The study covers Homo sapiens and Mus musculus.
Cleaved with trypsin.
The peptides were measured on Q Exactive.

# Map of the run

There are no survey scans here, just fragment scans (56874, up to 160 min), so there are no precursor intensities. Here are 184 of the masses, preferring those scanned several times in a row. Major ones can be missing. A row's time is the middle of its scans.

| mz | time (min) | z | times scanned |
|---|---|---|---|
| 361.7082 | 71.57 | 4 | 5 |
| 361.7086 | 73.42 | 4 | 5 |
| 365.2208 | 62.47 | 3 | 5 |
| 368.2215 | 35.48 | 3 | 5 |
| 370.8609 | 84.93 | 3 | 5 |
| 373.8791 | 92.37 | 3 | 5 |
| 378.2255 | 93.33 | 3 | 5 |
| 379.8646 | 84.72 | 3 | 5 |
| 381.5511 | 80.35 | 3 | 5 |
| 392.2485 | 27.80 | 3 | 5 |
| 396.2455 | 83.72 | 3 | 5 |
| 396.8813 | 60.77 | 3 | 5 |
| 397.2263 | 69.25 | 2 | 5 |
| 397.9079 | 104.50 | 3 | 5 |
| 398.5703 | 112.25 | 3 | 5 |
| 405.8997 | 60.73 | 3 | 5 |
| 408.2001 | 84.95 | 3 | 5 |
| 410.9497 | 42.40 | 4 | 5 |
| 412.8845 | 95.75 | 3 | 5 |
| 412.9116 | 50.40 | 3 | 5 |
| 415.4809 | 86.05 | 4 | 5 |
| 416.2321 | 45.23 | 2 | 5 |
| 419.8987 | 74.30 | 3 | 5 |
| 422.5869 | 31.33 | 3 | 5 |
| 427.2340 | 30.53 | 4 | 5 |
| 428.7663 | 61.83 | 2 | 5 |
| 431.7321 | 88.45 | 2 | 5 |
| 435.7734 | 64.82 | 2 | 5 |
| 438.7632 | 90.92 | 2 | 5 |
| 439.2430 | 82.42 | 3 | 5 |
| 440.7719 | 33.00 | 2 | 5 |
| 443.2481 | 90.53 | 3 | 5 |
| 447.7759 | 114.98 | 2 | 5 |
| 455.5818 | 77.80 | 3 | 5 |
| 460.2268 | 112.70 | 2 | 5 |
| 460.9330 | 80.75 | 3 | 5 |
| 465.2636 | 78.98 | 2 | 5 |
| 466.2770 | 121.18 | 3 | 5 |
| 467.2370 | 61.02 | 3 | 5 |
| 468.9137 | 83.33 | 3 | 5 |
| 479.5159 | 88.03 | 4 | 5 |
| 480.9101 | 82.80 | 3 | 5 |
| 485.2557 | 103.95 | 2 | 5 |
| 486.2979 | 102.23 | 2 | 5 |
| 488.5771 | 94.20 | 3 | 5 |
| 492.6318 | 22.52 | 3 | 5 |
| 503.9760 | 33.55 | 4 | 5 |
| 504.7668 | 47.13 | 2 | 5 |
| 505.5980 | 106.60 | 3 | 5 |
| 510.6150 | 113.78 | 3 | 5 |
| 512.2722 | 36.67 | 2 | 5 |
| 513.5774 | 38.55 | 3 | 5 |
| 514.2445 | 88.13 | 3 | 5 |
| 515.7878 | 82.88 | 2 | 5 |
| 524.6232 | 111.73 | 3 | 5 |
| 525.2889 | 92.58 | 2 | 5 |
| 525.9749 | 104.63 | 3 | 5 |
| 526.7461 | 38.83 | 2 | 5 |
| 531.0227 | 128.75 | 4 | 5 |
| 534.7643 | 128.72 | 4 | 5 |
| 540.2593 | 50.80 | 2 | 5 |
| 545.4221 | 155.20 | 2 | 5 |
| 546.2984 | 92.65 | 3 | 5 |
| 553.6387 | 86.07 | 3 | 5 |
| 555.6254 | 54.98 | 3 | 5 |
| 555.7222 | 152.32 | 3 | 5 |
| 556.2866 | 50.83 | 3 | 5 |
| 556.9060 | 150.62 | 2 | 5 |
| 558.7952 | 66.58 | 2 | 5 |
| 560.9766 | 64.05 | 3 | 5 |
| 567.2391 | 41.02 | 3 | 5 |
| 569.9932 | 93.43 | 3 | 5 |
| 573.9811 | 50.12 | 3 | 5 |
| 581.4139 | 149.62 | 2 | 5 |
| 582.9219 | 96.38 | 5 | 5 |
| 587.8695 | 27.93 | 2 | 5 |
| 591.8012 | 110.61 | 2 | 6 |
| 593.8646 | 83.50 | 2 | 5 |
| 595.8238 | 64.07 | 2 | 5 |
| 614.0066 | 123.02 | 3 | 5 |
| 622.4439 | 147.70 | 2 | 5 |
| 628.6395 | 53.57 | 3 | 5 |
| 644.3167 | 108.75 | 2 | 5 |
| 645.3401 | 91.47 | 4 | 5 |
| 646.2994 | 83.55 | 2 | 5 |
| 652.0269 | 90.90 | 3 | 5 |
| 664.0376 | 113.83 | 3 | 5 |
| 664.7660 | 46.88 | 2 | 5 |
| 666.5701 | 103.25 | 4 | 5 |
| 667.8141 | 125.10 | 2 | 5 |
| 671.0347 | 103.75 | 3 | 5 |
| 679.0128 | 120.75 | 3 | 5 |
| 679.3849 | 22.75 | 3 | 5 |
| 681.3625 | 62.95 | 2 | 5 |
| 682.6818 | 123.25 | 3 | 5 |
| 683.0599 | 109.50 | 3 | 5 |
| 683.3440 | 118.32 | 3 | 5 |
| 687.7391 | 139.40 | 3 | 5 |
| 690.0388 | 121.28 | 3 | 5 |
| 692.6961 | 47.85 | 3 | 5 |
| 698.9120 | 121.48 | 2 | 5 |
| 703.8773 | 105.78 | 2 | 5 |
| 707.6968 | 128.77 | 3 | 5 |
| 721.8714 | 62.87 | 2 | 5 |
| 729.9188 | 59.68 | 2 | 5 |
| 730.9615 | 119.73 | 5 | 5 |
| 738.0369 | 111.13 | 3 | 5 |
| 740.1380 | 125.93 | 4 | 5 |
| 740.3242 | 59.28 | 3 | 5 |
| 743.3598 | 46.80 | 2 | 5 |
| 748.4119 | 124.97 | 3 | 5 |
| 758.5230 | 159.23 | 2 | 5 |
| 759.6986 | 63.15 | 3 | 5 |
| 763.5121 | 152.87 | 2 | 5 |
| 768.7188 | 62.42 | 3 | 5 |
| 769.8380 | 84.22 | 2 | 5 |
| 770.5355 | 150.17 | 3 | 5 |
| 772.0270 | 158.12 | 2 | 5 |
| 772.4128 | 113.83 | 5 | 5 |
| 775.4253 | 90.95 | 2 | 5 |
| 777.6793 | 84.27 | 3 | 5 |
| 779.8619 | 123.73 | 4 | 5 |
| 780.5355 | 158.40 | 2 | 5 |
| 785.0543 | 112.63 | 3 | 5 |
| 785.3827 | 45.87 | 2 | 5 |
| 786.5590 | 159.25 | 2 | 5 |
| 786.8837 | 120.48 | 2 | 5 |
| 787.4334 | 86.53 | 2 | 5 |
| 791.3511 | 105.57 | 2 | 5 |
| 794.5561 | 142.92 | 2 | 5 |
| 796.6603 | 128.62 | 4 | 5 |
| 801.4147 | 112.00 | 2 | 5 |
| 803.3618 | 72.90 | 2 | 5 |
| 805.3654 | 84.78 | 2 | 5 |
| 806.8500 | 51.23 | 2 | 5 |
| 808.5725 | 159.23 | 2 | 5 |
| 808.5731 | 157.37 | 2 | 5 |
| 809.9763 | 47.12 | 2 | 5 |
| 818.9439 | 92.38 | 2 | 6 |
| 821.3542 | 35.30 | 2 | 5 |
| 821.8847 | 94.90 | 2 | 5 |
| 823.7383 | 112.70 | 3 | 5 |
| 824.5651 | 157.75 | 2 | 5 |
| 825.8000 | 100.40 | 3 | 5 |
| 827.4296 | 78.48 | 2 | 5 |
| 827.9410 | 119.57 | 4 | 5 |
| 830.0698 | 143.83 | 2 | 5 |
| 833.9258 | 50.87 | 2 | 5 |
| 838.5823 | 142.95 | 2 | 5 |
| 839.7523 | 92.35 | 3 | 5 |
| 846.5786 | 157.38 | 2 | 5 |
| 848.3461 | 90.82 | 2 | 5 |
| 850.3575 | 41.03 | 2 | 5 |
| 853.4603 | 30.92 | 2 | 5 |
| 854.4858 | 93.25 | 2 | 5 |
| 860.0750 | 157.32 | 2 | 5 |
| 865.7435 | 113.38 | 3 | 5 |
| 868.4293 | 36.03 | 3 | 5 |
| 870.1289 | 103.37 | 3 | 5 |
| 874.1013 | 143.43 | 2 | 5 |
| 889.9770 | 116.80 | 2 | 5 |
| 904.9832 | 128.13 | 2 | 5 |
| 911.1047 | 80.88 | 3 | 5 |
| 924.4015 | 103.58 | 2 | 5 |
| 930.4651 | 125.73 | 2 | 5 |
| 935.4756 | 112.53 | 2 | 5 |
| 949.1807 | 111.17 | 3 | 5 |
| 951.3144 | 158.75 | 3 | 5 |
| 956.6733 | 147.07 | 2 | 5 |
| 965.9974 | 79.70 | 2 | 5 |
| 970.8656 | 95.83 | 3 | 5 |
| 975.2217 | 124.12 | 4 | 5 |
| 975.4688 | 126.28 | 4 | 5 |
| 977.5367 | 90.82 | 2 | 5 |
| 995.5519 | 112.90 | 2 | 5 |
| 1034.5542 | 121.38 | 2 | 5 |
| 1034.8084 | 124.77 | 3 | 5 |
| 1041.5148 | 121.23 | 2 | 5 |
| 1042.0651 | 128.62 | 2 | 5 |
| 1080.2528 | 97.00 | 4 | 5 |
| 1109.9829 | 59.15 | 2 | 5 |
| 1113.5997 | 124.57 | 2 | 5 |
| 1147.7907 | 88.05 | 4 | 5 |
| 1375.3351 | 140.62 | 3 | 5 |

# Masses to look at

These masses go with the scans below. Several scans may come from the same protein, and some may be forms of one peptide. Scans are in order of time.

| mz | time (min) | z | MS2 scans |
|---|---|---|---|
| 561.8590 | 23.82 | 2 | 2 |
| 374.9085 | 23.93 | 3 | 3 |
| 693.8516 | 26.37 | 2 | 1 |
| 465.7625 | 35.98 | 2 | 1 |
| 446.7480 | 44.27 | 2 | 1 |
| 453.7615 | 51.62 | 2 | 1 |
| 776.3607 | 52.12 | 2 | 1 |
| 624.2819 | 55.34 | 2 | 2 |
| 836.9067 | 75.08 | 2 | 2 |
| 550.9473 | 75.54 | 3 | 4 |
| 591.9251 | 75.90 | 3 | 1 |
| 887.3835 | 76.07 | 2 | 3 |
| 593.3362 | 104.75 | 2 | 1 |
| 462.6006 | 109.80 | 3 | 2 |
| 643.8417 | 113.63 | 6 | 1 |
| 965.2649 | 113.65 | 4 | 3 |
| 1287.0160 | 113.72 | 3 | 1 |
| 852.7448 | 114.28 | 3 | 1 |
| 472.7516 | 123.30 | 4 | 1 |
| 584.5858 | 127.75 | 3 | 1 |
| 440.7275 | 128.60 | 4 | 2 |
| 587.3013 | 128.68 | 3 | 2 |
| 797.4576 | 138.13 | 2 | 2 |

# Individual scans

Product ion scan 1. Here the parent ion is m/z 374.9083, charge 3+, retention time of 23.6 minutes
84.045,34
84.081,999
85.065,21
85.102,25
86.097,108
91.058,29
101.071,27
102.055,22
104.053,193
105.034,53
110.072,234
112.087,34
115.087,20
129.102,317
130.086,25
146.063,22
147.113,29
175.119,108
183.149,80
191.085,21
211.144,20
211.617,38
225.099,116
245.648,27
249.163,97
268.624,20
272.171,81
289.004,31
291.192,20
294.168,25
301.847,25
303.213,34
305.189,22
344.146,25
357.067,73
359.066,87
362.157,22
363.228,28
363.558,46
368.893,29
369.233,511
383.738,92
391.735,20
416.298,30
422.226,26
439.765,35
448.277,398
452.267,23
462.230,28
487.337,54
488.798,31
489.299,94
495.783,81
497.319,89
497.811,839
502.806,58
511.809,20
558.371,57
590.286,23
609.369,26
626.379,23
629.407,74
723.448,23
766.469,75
Hits: {"KVIREPKPR": "secure, 99%"}
From: Fatty acid synthase (FASN, P49327)
Peak identities: [(175.119, "y1"), (272.171, "y2"), (497.319, "y4"), (249.163, "y4++"), (391.735, "y6++"), (448.277, "y7++"), (497.811, "y8++"), (723.448, "b6"), (439.765, "y7-NH3++"), (489.299, "y8-NH3++"), (211.144, "b2-NH3"), (609.369, "b5-NH3"), (305.189, "b5-NH3++"), (369.233, "precursor-NH3+++"), (84.045, "imm(E-H2O)"), (84.081, "imm(K-NH3)"), (86.097, "imm(L/I)"), (102.055, "imm(E)"), (112.087, "imm(R-NH3)")]

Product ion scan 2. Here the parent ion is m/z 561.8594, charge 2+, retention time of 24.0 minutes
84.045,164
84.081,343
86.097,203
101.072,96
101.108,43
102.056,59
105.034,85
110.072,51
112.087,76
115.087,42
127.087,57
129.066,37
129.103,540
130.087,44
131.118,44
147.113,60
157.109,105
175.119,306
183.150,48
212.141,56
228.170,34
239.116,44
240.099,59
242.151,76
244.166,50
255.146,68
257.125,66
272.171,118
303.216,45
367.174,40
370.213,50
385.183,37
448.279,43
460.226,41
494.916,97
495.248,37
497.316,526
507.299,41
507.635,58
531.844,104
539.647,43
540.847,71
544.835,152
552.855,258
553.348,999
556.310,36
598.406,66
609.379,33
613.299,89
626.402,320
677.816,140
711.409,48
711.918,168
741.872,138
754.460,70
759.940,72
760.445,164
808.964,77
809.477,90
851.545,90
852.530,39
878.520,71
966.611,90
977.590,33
The same neutral mass as scan 1, at another charge and at about the same time. Recurring here: that scan's y1, y2, y4 and y7++.
Hits: {"KVIREPKPR": "probable, 95%"}
From: Fatty acid synthase (FASN, P49327)
Peak identities: [(175.119, "y1"), (272.171, "y2"), (497.316, "y4"), (448.279, "y7++"), (228.170, "b2"), (626.402, "b5"), (851.545, "b7"), (157.109, "y1-H2O"), (255.146, "y2-NH3"), (878.520, "y7-NH3"), (977.590, "y8-NH3"), (609.379, "b5-NH3"), (101.108, "a1"), (598.406, "a5"), (552.855, "precursor-H2O++"), (553.348, "precursor-NH3++"), (84.045, "imm(E-H2O)"), (84.081, "imm(K-NH3)"), (86.097, "imm(L/I)"), (102.056, "imm(E)"), (112.087, "imm(R-NH3)")]

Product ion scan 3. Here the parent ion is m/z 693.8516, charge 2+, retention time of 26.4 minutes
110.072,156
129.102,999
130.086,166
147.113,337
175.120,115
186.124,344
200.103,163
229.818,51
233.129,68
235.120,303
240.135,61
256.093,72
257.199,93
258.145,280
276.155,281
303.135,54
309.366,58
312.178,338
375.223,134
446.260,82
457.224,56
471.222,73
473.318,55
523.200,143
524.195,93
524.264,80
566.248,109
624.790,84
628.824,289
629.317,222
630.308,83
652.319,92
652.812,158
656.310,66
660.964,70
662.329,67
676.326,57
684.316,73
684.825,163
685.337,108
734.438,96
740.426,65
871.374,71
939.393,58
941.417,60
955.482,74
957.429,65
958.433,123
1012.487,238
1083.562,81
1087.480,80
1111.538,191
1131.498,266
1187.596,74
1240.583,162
Hits: {"AQEENRNVAVEK": "probable, 90%"}
From: Stromal interaction molecule 2 (STIM2, Q9P246)
Peak identities: [(147.113, "y1"), (276.155, "y2"), (375.223, "y3"), (446.260, "y4"), (1187.596, "y10"), (200.103, "b2"), (471.222, "b8++"), (1012.487, "b9"), (1111.538, "b10"), (1240.583, "b11"), (129.102, "y1-H2O"), (130.086, "y1-NH3"), (258.145, "y2-H2O"), (685.337, "precursor-NH3++")]

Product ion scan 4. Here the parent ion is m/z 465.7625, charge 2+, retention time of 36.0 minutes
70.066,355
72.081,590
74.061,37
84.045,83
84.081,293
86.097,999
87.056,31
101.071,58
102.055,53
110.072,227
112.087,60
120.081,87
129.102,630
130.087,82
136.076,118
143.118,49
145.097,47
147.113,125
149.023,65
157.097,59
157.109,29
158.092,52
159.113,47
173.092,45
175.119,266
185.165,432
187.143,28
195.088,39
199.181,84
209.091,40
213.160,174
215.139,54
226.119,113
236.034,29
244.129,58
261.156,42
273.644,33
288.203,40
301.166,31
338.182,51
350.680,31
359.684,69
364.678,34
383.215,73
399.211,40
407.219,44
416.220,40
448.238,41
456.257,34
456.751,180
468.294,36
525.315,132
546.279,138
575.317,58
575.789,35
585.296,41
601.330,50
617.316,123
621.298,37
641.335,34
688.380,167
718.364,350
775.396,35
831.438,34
Hits: {"VLTAYAHR": "secure, 99%"}
From: TBC1 domain family member 8 (TBC1D8, O95759)
Peak identities: [(175.119, "y1"), (383.215, "y3"), (546.279, "y4"), (273.644, "y4++"), (617.316, "y5"), (718.364, "y6"), (359.684, "y6++"), (213.160, "b2"), (157.109, "y1-H2O"), (158.092, "y1-NH3"), (350.680, "y6-H2O++"), (407.219, "y7-H2O++"), (601.330, "b6-H2O"), (185.165, "a2"), (145.097, "internal TA-CO"), (173.092, "internal TA"), (187.143, "internal LT-CO"), (215.139, "internal LT"), (72.081, "imm(V)"), (74.061, "imm(T)"), (86.097, "imm(L/I)"), (110.072, "imm(H)"), (112.087, "imm(R-NH3)"), (136.076, "imm(Y)")]

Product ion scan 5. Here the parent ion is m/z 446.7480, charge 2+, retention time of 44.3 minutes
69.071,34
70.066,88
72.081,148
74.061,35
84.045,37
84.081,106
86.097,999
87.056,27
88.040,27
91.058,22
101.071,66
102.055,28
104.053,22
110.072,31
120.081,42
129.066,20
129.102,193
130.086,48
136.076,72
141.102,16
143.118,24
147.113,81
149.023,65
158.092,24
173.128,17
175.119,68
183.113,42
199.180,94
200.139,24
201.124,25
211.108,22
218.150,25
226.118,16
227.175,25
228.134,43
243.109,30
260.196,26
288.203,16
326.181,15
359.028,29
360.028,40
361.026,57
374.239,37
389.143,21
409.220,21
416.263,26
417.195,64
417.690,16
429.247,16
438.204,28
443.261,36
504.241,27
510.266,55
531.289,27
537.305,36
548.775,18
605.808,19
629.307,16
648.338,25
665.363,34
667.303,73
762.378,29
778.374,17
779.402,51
Hits: {"INQYNLK": "secure, 99%"}
From: TBC1 domain family member 8 (TBC1D8, O95759)
Peak identities: [(147.113, "y1"), (260.196, "y2"), (374.239, "y3"), (537.305, "y4"), (665.363, "y5"), (779.402, "y6"), (228.134, "b2"), (129.102, "y1-H2O"), (130.086, "y1-NH3"), (648.338, "y5-NH3"), (762.378, "y6-NH3"), (211.108, "b2-NH3"), (200.139, "a2"), (243.109, "internal NQ"), (84.045, "imm(Q-NH3)"), (84.081, "imm(K-NH3)"), (86.097, "imm(L/I)"), (87.056, "imm(N)"), (101.071, "imm(Q)"), (136.076, "imm(Y)")]

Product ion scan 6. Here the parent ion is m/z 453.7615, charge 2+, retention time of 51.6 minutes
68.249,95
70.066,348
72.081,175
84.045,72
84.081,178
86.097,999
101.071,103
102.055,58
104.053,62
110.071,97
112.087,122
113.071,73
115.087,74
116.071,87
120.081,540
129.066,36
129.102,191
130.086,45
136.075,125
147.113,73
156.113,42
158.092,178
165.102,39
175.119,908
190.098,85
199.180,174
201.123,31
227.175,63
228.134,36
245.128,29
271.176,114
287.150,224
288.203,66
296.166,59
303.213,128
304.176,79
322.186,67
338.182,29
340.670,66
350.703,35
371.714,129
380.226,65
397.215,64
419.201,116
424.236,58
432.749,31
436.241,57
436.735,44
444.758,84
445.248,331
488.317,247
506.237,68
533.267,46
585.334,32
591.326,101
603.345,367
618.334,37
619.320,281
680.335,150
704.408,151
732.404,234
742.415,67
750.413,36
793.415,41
Hits: {"FRDSILR": "secure, 99%"}
From: Fatty acid synthase (FASN, P49327)
Peak identities: [(175.119, "y1"), (288.203, "y2"), (488.317, "y4"), (603.345, "y5"), (380.226, "y6++"), (304.176, "b2"), (419.201, "b3"), (506.237, "b4"), (619.320, "b5"), (732.404, "b6"), (158.092, "y1-NH3"), (271.176, "y2-NH3"), (585.334, "y5-H2O"), (742.415, "y6-NH3"), (371.714, "y6-NH3++"), (287.150, "b2-NH3"), (591.326, "a5"), (704.408, "a6"), (444.758, "precursor-H2O++"), (445.248, "precursor-NH3++"), (199.180, "internal IL-CO"), (201.123, "internal SI"), (227.175, "internal IL"), (86.097, "imm(L/I)"), (112.087, "imm(R-NH3)"), (120.081, "imm(F)")]

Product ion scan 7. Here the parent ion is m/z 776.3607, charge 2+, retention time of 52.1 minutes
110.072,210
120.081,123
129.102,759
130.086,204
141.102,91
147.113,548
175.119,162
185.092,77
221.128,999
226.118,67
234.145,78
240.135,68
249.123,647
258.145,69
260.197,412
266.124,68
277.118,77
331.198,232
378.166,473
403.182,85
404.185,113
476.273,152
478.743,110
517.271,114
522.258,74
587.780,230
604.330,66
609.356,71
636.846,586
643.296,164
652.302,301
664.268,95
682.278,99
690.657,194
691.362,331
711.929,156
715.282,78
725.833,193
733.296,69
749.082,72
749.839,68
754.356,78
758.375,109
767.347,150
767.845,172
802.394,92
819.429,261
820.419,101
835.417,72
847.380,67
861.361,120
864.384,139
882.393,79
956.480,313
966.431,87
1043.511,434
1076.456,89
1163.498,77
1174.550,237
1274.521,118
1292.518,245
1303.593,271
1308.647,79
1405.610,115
Hits: {"TFEMSHQSQSELK": "secure, 99%"}
From: TBC1 domain family member 8 (TBC1D8, O95759)
Peak identities: [(147.113, "y1"), (260.197, "y2"), (476.273, "y4"), (604.330, "y5"), (691.362, "y6"), (819.429, "y7"), (956.480, "y8"), (478.743, "y8++"), (1043.511, "y9"), (522.258, "y9++"), (1174.550, "y10"), (587.780, "y10++"), (1303.593, "y11"), (652.302, "y11++"), (725.833, "y12++"), (249.123, "b2"), (378.166, "b3"), (733.296, "b6"), (861.361, "b7"), (1076.456, "b9"), (1292.518, "b11"), (1405.610, "b12"), (129.102, "y1-H2O"), (130.086, "y1-NH3"), (802.394, "y7-NH3"), (643.296, "y11-H2O++"), (715.282, "b6-H2O"), (1274.521, "b11-H2O"), (221.128, "a2"), (767.347, "precursor-H2O++"), (767.845, "precursor-NH3++"), (266.124, "internal HQ"), (277.118, "internal FE"), (110.072, "imm(H)"), (120.081, "imm(F)")]

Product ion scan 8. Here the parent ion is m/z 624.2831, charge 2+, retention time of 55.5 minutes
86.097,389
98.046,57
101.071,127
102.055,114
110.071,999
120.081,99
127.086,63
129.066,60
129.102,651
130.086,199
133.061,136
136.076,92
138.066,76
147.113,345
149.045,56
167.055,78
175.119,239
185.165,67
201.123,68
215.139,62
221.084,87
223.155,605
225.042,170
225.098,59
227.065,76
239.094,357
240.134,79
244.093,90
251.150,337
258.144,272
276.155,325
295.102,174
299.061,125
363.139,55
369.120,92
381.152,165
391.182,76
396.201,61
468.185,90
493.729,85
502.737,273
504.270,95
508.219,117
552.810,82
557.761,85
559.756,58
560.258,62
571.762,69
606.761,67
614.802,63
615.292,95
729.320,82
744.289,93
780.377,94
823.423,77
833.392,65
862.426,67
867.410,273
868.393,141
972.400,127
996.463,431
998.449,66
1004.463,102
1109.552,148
Hits: {"DQHSFELDEK": "secure, 99%"}
From: Atlastin-3 (ATL3, Q6DD88)
Peak identities: [(147.113, "y1"), (276.155, "y2"), (391.182, "y3"), (504.270, "y4"), (780.377, "y6"), (867.410, "y7"), (1004.463, "y8"), (502.737, "y8++"), (244.093, "b2"), (381.152, "b3"), (468.185, "b4"), (744.289, "b6"), (972.400, "b8"), (129.102, "y1-H2O"), (130.086, "y1-NH3"), (258.144, "y2-H2O"), (615.292, "y5-H2O"), (493.729, "y8-H2O++"), (557.761, "y9-H2O++"), (227.065, "b2-NH3"), (363.139, "b3-H2O"), (225.098, "internal HS"), (86.097, "imm(L/I)"), (101.071, "imm(Q)"), (102.055, "imm(E)"), (110.071, "imm(H)"), (120.081, "imm(F)")]

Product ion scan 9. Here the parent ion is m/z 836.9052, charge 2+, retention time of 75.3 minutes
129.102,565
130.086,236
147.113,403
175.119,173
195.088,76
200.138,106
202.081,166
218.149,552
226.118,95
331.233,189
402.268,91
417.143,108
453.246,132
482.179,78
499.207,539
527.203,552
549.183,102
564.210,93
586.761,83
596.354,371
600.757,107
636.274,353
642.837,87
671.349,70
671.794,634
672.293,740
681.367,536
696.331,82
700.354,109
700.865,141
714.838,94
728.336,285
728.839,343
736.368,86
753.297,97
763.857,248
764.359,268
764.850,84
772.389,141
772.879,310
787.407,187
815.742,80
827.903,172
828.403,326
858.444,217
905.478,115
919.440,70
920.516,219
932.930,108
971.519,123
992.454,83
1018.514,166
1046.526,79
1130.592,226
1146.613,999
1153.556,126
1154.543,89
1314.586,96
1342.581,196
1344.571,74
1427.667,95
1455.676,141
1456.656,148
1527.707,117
Hits: none found

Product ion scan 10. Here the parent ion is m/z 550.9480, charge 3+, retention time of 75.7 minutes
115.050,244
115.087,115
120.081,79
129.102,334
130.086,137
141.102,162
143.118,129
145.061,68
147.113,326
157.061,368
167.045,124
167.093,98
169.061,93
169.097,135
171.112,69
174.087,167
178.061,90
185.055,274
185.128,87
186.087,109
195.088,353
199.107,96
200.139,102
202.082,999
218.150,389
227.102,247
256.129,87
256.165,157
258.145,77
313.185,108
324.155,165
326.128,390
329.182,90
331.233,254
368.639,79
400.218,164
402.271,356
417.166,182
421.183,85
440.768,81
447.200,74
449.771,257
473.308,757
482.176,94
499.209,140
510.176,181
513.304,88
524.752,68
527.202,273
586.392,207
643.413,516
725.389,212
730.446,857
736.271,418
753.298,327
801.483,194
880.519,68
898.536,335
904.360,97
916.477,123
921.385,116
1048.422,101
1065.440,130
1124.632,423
Hits: {"SNMGHPEPASGLAALAK": "secure, 99%"}
From: Fatty acid synthase (FASN, P49327)
Peak identities: [(147.113, "y1"), (218.150, "y2"), (331.233, "y3"), (402.271, "y4"), (473.308, "y5"), (586.392, "y6"), (643.413, "y7"), (730.446, "y8"), (801.483, "y9"), (898.536, "y10"), (449.771, "y10++"), (1124.632, "y12"), (202.082, "b2"), (527.202, "b5"), (753.298, "b7"), (921.385, "b9"), (1065.440, "b11"), (129.102, "y1-H2O"), (130.086, "y1-NH3"), (200.139, "y2-H2O"), (880.519, "y10-H2O"), (440.768, "y10-H2O++"), (185.055, "b2-NH3"), (510.176, "b5-NH3"), (736.271, "b7-NH3"), (368.639, "b7-NH3++"), (417.166, "b8-NH3++"), (904.360, "b9-NH3"), (1048.422, "b11-NH3"), (174.087, "a2"), (499.209, "a5"), (141.102, "internal PA-CO"), (143.118, "internal GL-CO"), (145.061, "internal SG"), (167.093, "internal GH-CO"), (169.097, "internal PA"), (171.112, "internal GL"), (185.128, "internal LA"), (195.088, "internal GH"), (199.107, "internal PE-CO"), (227.102, "internal PE"), (256.129, "internal PAS"), (256.165, "internal LAA"), (258.145, "internal SGL"), (313.185, "internal GLAA"), (324.155, "internal PEP"), (326.128, "internal MGH"), (329.182, "internal ASGL"), (421.183, "internal GHPE")]

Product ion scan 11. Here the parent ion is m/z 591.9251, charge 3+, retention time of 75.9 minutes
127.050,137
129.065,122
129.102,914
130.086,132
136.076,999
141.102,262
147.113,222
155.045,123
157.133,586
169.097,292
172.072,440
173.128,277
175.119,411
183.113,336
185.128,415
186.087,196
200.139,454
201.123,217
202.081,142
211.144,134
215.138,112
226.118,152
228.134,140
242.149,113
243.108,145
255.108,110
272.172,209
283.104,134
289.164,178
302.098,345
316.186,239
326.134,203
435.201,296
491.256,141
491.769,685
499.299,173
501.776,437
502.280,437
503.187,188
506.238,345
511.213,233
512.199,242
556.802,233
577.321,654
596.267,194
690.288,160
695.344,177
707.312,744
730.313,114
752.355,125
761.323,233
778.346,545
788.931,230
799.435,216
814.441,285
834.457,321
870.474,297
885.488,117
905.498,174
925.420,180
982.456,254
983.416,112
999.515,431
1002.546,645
Hits: {"GNAGQSNYGFANSAMER": "secure, 99%"}
From: Fatty acid synthase (FASN, P49327)
Peak identities: [(175.119, "y1"), (435.201, "y3"), (506.238, "y4"), (707.312, "y6"), (778.346, "y7"), (925.420, "y8"), (172.072, "b2"), (243.108, "b3"), (690.288, "y6-NH3"), (761.323, "y7-NH3"), (155.045, "b2-NH3"), (283.104, "b4-NH3"), (136.076, "imm(Y)")]
Probable second peptide in the scan: QVDADLQPAGSLPHAPR, charge 3, m/z 591.31; its peaks: b2 228.134, y2 272.172, y5 577.321, y8 834.457, y9 905.498, y10 1002.546

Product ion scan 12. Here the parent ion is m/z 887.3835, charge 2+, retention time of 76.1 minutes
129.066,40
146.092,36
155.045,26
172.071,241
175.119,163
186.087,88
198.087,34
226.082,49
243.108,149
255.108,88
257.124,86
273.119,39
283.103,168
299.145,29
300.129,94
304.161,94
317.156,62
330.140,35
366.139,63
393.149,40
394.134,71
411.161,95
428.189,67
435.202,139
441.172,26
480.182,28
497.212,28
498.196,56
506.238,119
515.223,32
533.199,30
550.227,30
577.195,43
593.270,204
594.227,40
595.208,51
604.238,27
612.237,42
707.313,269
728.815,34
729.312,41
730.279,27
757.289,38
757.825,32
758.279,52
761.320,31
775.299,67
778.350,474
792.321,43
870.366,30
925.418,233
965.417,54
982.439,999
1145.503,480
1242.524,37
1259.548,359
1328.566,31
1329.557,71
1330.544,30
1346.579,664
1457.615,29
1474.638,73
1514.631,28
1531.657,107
The same neutral mass as scan 11, at another charge and at about the same time. Shared peaks include that scan's b2, b3, y1, y3, y4, y6, y7 and y8.
Hits: {"GNAGQSNYGFANSAMER": "secure, 99%"}
From: Fatty acid synthase (FASN, P49327)
Peak identities: [(175.119, "y1"), (304.161, "y2"), (435.202, "y3"), (506.238, "y4"), (593.270, "y5"), (707.313, "y6"), (778.350, "y7"), (925.418, "y8"), (982.439, "y9"), (1145.503, "y10"), (1259.548, "y11"), (1346.579, "y12"), (1474.638, "y13"), (1531.657, "y14"), (172.071, "b2"), (243.108, "b3"), (300.129, "b4"), (428.189, "b5"), (515.223, "b6"), (792.321, "b8"), (761.320, "y7-NH3"), (965.417, "y9-NH3"), (1242.524, "y11-NH3"), (1328.566, "y12-H2O"), (1329.557, "y12-NH3"), (1457.615, "y13-NH3"), (728.815, "y13-H2O++"), (729.312, "y13-NH3++"), (1514.631, "y14-NH3"), (757.825, "y14-NH3++"), (155.045, "b2-NH3"), (226.082, "b3-NH3"), (283.103, "b4-NH3"), (411.161, "b5-NH3"), (497.212, "b6-H2O"), (498.196, "b6-NH3"), (612.237, "b7-NH3"), (775.299, "b8-NH3"), (129.066, "internal AG"), (186.087, "internal NA"), (255.108, "internal GQS-H2O"), (257.124, "internal AGQ"), (273.119, "internal GQS"), (330.140, "internal QSN")]

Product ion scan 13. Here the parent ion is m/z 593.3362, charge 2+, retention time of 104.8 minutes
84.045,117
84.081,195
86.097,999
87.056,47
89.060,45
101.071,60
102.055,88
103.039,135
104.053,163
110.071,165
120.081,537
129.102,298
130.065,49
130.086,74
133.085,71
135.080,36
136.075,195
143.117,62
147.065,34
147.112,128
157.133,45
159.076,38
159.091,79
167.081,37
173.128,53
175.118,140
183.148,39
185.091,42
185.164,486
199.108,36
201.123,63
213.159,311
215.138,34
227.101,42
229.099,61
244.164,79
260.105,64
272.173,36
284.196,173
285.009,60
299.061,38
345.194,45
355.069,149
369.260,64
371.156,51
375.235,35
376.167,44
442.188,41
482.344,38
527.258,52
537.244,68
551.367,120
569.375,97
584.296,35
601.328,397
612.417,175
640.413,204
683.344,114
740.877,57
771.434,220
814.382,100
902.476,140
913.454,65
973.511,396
Hits: {"LVAMGIPESLR": "secure, 99%"}
From: TBC1 domain family member 8 (TBC1D8, O95759)
Peak identities: [(175.118, "y1"), (375.235, "y3"), (601.328, "y5"), (771.434, "y7"), (902.476, "y8"), (973.511, "y9"), (213.159, "b2"), (284.196, "b3"), (584.296, "y5-NH3"), (185.164, "a2"), (173.128, "internal SL-CO"), (199.108, "internal PE-CO"), (201.123, "internal SL"), (227.101, "internal PE"), (260.105, "internal AMG"), (84.045, "imm(E-H2O)"), (86.097, "imm(L/I)"), (102.055, "imm(E)"), (104.053, "imm(M)")]

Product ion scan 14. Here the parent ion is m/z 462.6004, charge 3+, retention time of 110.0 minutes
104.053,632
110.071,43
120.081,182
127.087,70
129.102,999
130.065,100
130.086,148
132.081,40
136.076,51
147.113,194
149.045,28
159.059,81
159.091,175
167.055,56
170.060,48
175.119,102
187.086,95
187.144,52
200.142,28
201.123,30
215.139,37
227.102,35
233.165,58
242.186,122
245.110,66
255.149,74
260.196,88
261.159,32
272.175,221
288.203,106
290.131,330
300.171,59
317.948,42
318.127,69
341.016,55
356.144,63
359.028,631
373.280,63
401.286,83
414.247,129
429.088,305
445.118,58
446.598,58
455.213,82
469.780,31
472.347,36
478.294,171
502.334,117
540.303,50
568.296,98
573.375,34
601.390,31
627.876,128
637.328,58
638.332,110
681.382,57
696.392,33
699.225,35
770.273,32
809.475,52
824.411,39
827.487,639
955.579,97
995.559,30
Hits: {"MWLKPEEVLLK": "secure, 99%"}
From: TBC1 domain family member 8 (TBC1D8, O95759) (or a close relative)
Peak identities: [(147.113, "y1"), (260.196, "y2"), (373.280, "y3"), (187.144, "y3++"), (472.347, "y4"), (601.390, "y5"), (827.487, "y7"), (414.247, "y7++"), (955.579, "y8"), (478.294, "y8++"), (627.876, "y10++"), (318.127, "b2"), (129.102, "y1-H2O"), (130.086, "y1-NH3"), (242.186, "y2-H2O"), (809.475, "y7-H2O"), (469.780, "y8-NH3++"), (290.131, "a2"), (356.144, "internal PEE"), (455.213, "internal PEEV"), (568.296, "internal PEEVL"), (681.382, "internal PEEVLL"), (104.053, "imm(M)"), (159.091, "imm(W)")]

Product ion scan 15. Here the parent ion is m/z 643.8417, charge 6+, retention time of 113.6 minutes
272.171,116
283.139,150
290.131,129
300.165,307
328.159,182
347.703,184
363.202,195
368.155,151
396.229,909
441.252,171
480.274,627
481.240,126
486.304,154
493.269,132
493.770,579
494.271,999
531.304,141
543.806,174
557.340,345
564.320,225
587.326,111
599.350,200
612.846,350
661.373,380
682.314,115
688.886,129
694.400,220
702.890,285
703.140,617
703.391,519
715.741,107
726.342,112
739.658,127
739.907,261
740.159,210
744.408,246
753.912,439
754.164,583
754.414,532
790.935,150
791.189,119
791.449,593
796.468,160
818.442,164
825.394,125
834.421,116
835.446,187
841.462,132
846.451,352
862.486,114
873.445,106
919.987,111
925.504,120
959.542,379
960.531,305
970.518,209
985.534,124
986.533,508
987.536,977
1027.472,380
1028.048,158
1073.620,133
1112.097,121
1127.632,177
Hits: {"GGNVGINSFGFGGSNVHIILRPNTQPPPAPAPHATLPR": "probable, 90%"}
From: Fatty acid synthase (FASN, P49327)
Peak identities: [(272.171, "y2"), (486.304, "y4"), (557.340, "y5"), (694.400, "y6"), (347.703, "y6++"), (791.449, "y7"), (396.229, "y7++"), (862.486, "y8"), (959.542, "y9"), (480.274, "y9++"), (1127.632, "y11"), (564.320, "y11++"), (612.846, "y12++"), (661.373, "y13++"), (441.252, "y13+++"), (328.159, "b4"), (368.155, "b5-NH3"), (481.240, "b6-NH3"), (682.314, "b8-NH3"), (300.165, "a4"), (363.202, "internal PPPA")]

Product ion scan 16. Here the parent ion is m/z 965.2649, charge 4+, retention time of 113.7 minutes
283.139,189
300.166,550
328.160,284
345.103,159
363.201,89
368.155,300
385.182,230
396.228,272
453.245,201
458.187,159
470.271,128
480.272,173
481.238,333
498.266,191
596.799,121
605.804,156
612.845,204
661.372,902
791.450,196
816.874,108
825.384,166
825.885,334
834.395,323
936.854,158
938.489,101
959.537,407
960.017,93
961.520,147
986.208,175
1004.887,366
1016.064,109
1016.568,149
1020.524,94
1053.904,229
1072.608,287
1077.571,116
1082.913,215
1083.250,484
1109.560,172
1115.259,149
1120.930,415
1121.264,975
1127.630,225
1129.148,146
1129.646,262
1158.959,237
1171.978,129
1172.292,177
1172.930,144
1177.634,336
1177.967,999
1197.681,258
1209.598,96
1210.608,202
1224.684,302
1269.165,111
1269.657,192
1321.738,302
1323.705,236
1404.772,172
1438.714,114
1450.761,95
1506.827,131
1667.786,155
Same neutral mass as scan 15, at another charge and at about the same time. Shared peaks include scan 15's b4, y7, y7++, y9, y9++, y11, y12++ and y13++.
Hits: {"GGNVGINSFGFGGSNVHIILRPNTQPPPAPAPHATLPR": "probable, 90%"}
From: Fatty acid synthase (FASN, P49327)
Peak identities: [(791.450, "y7"), (396.228, "y7++"), (959.537, "y9"), (480.272, "y9++"), (1127.630, "y11"), (1224.684, "y12"), (612.845, "y12++"), (1321.738, "y13"), (661.372, "y13++"), (1016.064, "y19++"), (1072.608, "y20++"), (1129.148, "y21++"), (1197.681, "y22++"), (1404.772, "y27++"), (936.854, "y27+++"), (1506.827, "y29++"), (1004.887, "y29+++"), (1053.904, "y30+++"), (1082.913, "y31+++"), (1120.930, "y32+++"), (1177.634, "y34+++"), (328.160, "b4"), (385.182, "b5"), (498.266, "b6"), (1269.165, "b25++"), (368.155, "b5-NH3"), (481.238, "b6-NH3"), (300.166, "a4"), (470.271, "a6"), (363.201, "internal PPPA"), (1016.568, "y19++ isotope"), (1083.250, "y31+++ isotope"), (1121.264, "y32+++ isotope"), (1129.646, "y21++ isotope"), (1177.967, "y34+++ isotope"), (1269.657, "b25++ isotope")]

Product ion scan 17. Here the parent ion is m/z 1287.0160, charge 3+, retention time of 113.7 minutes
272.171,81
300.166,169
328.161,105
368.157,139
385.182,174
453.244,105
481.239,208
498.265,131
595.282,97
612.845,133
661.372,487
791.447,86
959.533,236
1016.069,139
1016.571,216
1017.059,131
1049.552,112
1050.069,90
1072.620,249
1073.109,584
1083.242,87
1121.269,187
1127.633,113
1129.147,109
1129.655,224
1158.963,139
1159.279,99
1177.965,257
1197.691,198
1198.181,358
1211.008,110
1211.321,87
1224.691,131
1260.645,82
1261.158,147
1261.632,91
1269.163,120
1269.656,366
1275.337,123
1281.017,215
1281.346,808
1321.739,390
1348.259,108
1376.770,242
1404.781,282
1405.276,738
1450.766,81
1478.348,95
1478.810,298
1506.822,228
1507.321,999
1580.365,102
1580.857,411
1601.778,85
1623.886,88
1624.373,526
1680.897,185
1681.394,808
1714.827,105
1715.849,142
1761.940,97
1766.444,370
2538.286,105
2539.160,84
Compared with scan 16, the neutral mass is about 1.00 Da heavier. Recurring here: that scan's y12, y12++, y13, y13++, y19++, y20++, y21++ and y22++. Shifted by that mass, divided by the ion's charge: scan 16's b25++ to 1269.656, y27++ to 1405.276, y29++ to 1507.321.
Hits: {"GGNVGINSFGFGGSN(deam)VHIILRPNTQPPPAPAPHATLPR": "uncertain, 60%", "GGNVGINSFGFGGSNVHIILRPN(deam)TQPPPAPAPHATLPR": "outside chance, 15%", "GGNVGINSFGFGGSNVHIILRPNTQ(deam)PPPAPAPHATLPR": "outside chance, 5%"}
Positional isomers that this scan does not fully resolve.
From: Fatty acid synthase (FASN, P49327)
Peak identities (top candidate): [(272.171, "y2"), (791.447, "y7"), (959.533, "y9"), (1127.633, "y11"), (1224.691, "y12"), (612.845, "y12++"), (1321.739, "y13"), (661.372, "y13++"), (1761.940, "y17"), (1016.069, "y19++"), (1072.620, "y20++"), (1129.147, "y21++"), (1197.691, "y22++"), (1348.259, "y25++"), (1376.770, "y26++"), (1405.276, "y27++"), (1478.810, "y28++"), (1507.321, "y29++"), (1580.857, "y30++"), (1624.373, "y31++"), (1681.394, "y32++"), (1766.444, "y34++"), (328.161, "b4"), (385.182, "b5"), (498.265, "b6"), (1715.849, "b18"), (1049.552, "b21++"), (2538.286, "b25"), (1269.656, "b25++"), (1450.766, "b29++"), (368.157, "b5-NH3"), (481.239, "b6-NH3"), (595.282, "b7-NH3"), (1260.645, "b25-H2O++"), (1261.158, "b25-NH3++"), (300.166, "a4"), (1281.017, "precursor-H2O+++"), (1281.346, "precursor-NH3+++"), (1016.571, "y19++ isotope"), (1129.655, "y21++ isotope")]

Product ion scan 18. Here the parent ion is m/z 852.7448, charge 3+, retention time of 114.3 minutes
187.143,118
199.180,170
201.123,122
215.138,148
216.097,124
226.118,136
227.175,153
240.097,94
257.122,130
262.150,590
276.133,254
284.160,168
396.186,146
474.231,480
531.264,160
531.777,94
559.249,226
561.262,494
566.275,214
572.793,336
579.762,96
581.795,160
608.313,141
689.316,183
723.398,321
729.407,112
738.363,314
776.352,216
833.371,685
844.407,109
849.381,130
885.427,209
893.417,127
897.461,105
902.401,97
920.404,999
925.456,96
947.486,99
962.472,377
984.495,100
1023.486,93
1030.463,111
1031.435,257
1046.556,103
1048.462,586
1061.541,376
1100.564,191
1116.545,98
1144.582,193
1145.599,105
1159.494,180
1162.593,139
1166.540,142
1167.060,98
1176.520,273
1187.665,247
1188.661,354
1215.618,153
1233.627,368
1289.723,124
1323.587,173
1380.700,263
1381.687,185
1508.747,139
Hits: {"SPLMHPDALVTAFQQSGSQSPDSR": "secure, 98%"}
From: TBC1 domain family member 8 (TBC1D8, O95759)
Peak identities: [(262.150, "y2"), (474.231, "y4"), (561.262, "y5"), (689.316, "y6"), (776.352, "y7"), (833.371, "y8"), (920.404, "y9"), (1048.462, "y10"), (1176.520, "y11"), (1323.587, "y12"), (566.275, "b5"), (849.381, "b8"), (962.472, "b9"), (1061.541, "b10"), (1162.593, "b11"), (581.795, "b11++"), (1233.627, "b12"), (1380.700, "b13"), (1508.747, "b14"), (902.401, "y9-H2O"), (1030.463, "y10-H2O"), (1031.435, "y10-NH3"), (1159.494, "y11-NH3"), (579.762, "y11-H2O++"), (1144.582, "b11-H2O"), (572.793, "b11-H2O++"), (1215.618, "b12-H2O"), (608.313, "b12-H2O++"), (925.456, "b18-H2O++"), (201.123, "internal VT"), (216.097, "internal QS"), (257.122, "internal QQ"), (276.133, "internal FQ")]

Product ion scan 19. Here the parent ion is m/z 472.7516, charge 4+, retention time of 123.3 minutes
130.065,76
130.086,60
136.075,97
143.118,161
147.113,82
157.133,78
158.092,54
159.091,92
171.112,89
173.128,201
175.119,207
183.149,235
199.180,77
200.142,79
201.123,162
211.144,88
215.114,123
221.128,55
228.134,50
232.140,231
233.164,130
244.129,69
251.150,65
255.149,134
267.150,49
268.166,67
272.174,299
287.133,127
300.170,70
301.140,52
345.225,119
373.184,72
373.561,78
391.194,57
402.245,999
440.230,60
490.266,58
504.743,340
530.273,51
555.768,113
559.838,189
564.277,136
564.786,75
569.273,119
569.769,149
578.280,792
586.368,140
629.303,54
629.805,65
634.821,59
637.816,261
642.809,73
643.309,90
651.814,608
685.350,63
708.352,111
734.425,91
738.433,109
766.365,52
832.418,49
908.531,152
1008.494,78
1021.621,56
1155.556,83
Hits: {"KDHRDNLEFFLAGIGR": "secure, 99%"}
From: Fatty acid synthase (FASN, P49327)
Peak identities: [(175.119, "y1"), (232.140, "y2"), (345.225, "y3"), (402.245, "y4"), (586.368, "y6"), (244.129, "b2"), (766.365, "b6"), (440.230, "b7++"), (1008.494, "b8"), (504.743, "b8++"), (1155.556, "b9"), (578.280, "b9++"), (651.814, "b10++"), (708.352, "b11++"), (158.092, "y1-NH3"), (215.114, "y2-NH3"), (569.273, "b9-H2O++"), (569.769, "b9-NH3++"), (642.809, "b10-H2O++"), (643.309, "b10-NH3++"), (143.118, "internal GI-CO"), (171.112, "internal GI"), (228.134, "internal NL")]

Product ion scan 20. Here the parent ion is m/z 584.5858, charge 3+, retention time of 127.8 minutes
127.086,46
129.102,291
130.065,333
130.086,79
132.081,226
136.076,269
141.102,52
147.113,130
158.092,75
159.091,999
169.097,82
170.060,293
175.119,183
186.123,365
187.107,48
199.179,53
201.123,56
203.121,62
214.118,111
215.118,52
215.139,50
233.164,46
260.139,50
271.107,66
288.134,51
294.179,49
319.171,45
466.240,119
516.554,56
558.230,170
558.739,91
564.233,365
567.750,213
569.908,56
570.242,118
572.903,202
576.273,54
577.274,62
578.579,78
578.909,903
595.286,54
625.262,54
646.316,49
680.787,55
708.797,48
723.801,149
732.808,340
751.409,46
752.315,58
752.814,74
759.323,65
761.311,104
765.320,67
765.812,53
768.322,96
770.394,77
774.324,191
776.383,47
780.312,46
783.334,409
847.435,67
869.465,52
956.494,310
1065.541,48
Hits: {"WTSQDSLLGMEFSGR with a potassium ion in place of a proton (+37.956 Da) (unlocalised)": "probable, 90%"}
From: Fatty acid synthase (FASN, P49327)
Peak identities: [(175.119, "y1"), (319.171, "y3"), (466.240, "y4"), (595.286, "y5"), (783.334, "y7"), (625.262, "y11++"), (732.808, "y13++"), (288.134, "b2"), (158.092, "y1-NH3"), (215.118, "y2-NH3"), (577.274, "y5-H2O"), (765.320, "y7-H2O"), (680.787, "y12-NH3++"), (723.801, "y13-H2O++"), (774.324, "y14-H2O++"), (260.139, "a2"), (578.579, "precursor-H2O+++"), (578.909, "precursor-NH3+++"), (201.123, "internal SL"), (159.091, "imm(W)")]

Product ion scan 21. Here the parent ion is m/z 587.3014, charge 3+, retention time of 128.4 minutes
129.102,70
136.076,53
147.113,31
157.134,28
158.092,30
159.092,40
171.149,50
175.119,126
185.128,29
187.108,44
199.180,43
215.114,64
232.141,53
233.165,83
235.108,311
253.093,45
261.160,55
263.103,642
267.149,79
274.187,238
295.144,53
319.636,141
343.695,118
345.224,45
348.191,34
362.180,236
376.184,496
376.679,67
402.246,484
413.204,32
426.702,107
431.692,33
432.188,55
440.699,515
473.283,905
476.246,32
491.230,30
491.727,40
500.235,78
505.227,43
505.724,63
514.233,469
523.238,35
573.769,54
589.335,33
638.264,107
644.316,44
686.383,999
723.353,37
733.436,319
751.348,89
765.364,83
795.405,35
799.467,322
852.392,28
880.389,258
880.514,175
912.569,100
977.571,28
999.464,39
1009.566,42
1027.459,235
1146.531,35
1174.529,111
Relative to scan 19, the neutral mass is about 128.09 Da lighter. Recurring here: scan 19's y1, y2, y3 and y4. Shifted by that mass, divided by the ion's charge: scan 19's b6 to 638.264 (b5 here), b8 to 880.389 (b7 here), b8++ to 440.699 (b7++ here), b9 to 1027.459 (b8 here), b9++ to 514.233 (b8++ here).
Hits: {"DHRDNLEFFLAGIGR": "secure, 99%"}
From: Fatty acid synthase (FASN, P49327)
Peak identities: [(175.119, "y1"), (232.141, "y2"), (345.224, "y3"), (402.246, "y4"), (473.283, "y5"), (733.436, "y7"), (253.093, "b2"), (638.264, "b5"), (319.636, "b5++"), (751.348, "b6"), (880.389, "b7"), (440.699, "b7++"), (1027.459, "b8"), (514.233, "b8++"), (1174.529, "b9"), (644.316, "b10++"), (158.092, "y1-NH3"), (215.114, "y2-NH3"), (431.692, "b7-H2O++"), (432.188, "b7-NH3++"), (505.227, "b8-H2O++"), (505.724, "b8-NH3++"), (723.353, "a6"), (852.392, "a7"), (999.464, "a8"), (1146.531, "a9"), (157.134, "internal LA-CO"), (185.128, "internal LA"), (233.165, "internal FL-CO"), (261.160, "internal FL"), (267.149, "internal FF-CO"), (295.144, "internal FF"), (523.238, "internal HRDN")]
Probable second peptide in the scan: DFILPISDVR, charge 2, m/z 587.83; its peaks: b2 263.103, y2 274.187, b3 376.184, y4 476.246, y5 589.335, y6 686.383, y7 799.467

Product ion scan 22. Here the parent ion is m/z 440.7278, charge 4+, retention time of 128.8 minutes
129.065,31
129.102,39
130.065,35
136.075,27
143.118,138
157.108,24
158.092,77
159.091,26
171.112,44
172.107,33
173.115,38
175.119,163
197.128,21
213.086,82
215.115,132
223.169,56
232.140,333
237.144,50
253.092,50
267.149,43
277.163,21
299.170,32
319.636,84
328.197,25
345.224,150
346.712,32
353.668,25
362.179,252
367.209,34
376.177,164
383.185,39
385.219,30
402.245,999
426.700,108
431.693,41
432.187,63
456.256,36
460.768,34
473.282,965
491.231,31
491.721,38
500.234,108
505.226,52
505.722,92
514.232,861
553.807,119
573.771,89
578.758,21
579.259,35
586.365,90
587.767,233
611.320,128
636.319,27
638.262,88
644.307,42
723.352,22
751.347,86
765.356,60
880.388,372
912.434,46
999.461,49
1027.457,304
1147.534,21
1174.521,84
Same neutral mass as scan 21, at another charge and at about the same time. Recurring here: that scan's b8++, b9, b10++, y1, y2, y3, y4 and y5.
Hits: {"DHRDNLEFFLAGIGR": "secure, 99%"}
From: Fatty acid synthase (FASN, P49327)
Peak identities: [(175.119, "y1"), (232.140, "y2"), (345.224, "y3"), (173.115, "y3++"), (402.245, "y4"), (473.282, "y5"), (237.144, "y5++"), (586.365, "y6"), (253.092, "b2"), (638.262, "b5"), (319.636, "b5++"), (751.347, "b6"), (376.177, "b6++"), (880.388, "b7"), (1027.457, "b8"), (514.232, "b8++"), (1174.521, "b9"), (587.767, "b9++"), (644.307, "b10++"), (157.108, "y1-H2O"), (158.092, "y1-NH3"), (215.115, "y2-NH3"), (328.197, "y3-NH3"), (385.219, "y4-NH3"), (456.256, "y5-NH3"), (431.693, "b7-H2O++"), (432.187, "b7-NH3++"), (505.226, "b8-H2O++"), (505.722, "b8-NH3++"), (578.758, "b9-H2O++"), (723.352, "a6"), (999.461, "a8"), (129.065, "internal AG"), (143.118, "internal GI-CO"), (171.112, "internal GI"), (299.170, "internal AGIG")]

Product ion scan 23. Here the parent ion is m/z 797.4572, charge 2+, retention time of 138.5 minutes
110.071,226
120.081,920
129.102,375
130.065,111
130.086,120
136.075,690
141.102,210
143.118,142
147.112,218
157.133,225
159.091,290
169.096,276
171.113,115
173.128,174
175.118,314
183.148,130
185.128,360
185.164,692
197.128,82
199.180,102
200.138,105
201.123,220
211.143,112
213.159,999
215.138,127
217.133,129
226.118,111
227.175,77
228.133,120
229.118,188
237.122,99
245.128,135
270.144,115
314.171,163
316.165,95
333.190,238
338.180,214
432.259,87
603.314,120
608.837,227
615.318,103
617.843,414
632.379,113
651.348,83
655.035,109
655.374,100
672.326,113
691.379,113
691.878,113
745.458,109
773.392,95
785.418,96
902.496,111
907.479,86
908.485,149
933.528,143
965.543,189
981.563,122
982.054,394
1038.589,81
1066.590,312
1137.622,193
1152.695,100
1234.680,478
Hits: {"VLFPATGYLSIVWK": "secure, 99%"}
From: Fatty acid synthase (FASN, P49327)
Peak identities: [(147.112, "y1"), (333.190, "y2"), (432.259, "y3"), (632.379, "y5"), (745.458, "y6"), (965.543, "y8"), (1066.590, "y9"), (1137.622, "y10"), (1234.680, "y11"), (617.843, "y11++"), (691.379, "y12++"), (213.159, "b2"), (129.102, "y1-H2O"), (130.086, "y1-NH3"), (316.165, "y2-NH3"), (608.837, "y11-H2O++"), (185.164, "a2"), (141.102, "internal PA-CO"), (169.096, "internal PA"), (173.128, "internal LS-CO"), (201.123, "internal LS"), (217.133, "internal FP-CO"), (245.128, "internal FP"), (270.144, "internal PAT"), (603.314, "internal PATGYL"), (120.081, "imm(F)"), (136.075, "imm(Y)"), (159.091, "imm(W)"), (691.878, "y12++ isotope")]

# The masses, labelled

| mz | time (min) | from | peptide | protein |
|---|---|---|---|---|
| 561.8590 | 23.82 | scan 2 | KVIREPKPR | FASN |
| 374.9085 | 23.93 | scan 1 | KVIREPKPR | FASN |
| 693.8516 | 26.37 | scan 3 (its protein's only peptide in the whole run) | AQEENRNVAVEK | STIM2 (rests on one peptide) |
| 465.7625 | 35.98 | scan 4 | VLTAYAHR | TBC1D8 |
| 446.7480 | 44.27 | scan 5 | INQYNLK | TBC1D8 |
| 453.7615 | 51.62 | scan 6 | FRDSILR | FASN |
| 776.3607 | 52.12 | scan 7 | TFEMSHQSQSELK | TBC1D8 |
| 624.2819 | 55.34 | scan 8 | DQHSFELDEK | ATL3 |
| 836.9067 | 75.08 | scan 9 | unassigned | - |
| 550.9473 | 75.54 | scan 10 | SNMGHPEPASGLAALAK | FASN |
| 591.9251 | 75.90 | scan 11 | GNAGQSNYGFANSAMER | FASN |
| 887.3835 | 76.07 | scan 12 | GNAGQSNYGFANSAMER | FASN |
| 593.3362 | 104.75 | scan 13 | LVAMGIPESLR | TBC1D8 |
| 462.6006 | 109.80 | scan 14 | MWLKPEEVLLK | TBC1D8 (or a close relative) |
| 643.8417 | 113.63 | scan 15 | GGNVGINSFGFGGSNVHIILRPNTQPPPAPAPHATLPR | FASN |
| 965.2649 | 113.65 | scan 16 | GGNVGINSFGFGGSNVHIILRPNTQPPPAPAPHATLPR | FASN |
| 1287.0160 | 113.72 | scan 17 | GGNVGINSFGFGGSN(deam)VHIILRPNTQPPPAPAPHATLPR (site uncertain) | FASN |
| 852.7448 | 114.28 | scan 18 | SPLMHPDALVTAFQQSGSQSPDSR | TBC1D8 |
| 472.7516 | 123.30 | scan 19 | KDHRDNLEFFLAGIGR | FASN |
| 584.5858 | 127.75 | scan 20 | WTSQDSLLGMEFSGR and a potassium ion in place of a proton (+37.956 Da), position not fixed by the fragments | FASN |
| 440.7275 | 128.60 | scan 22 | DHRDNLEFFLAGIGR | FASN |
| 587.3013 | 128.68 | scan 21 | DHRDNLEFFLAGIGR | FASN |
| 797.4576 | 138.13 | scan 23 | VLFPATGYLSIVWK | FASN |

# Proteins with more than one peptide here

- Scans 1, 2, 6, 10, 11, 12, 15, 16, 17, 19, 20, 21, 22 and 23: 9 peptides of Fatty acid synthase (FASN, P49327). These scans cover residues 327-343, 385-422, 516-522, 700-708, 787-802, 884-897, 1592-1606 and 2027-2043 of its 2511 residues.
- Scans 4, 5, 7, 13, 14 and 18: 6 peptides of TBC1 domain family member 8 (TBC1D8, O95759). These scans cover residues 1-11, 445-468, 501-511, 576-583 and 1117-1136 of its 1140 residues. 1 of the peptides could also come from a close relative.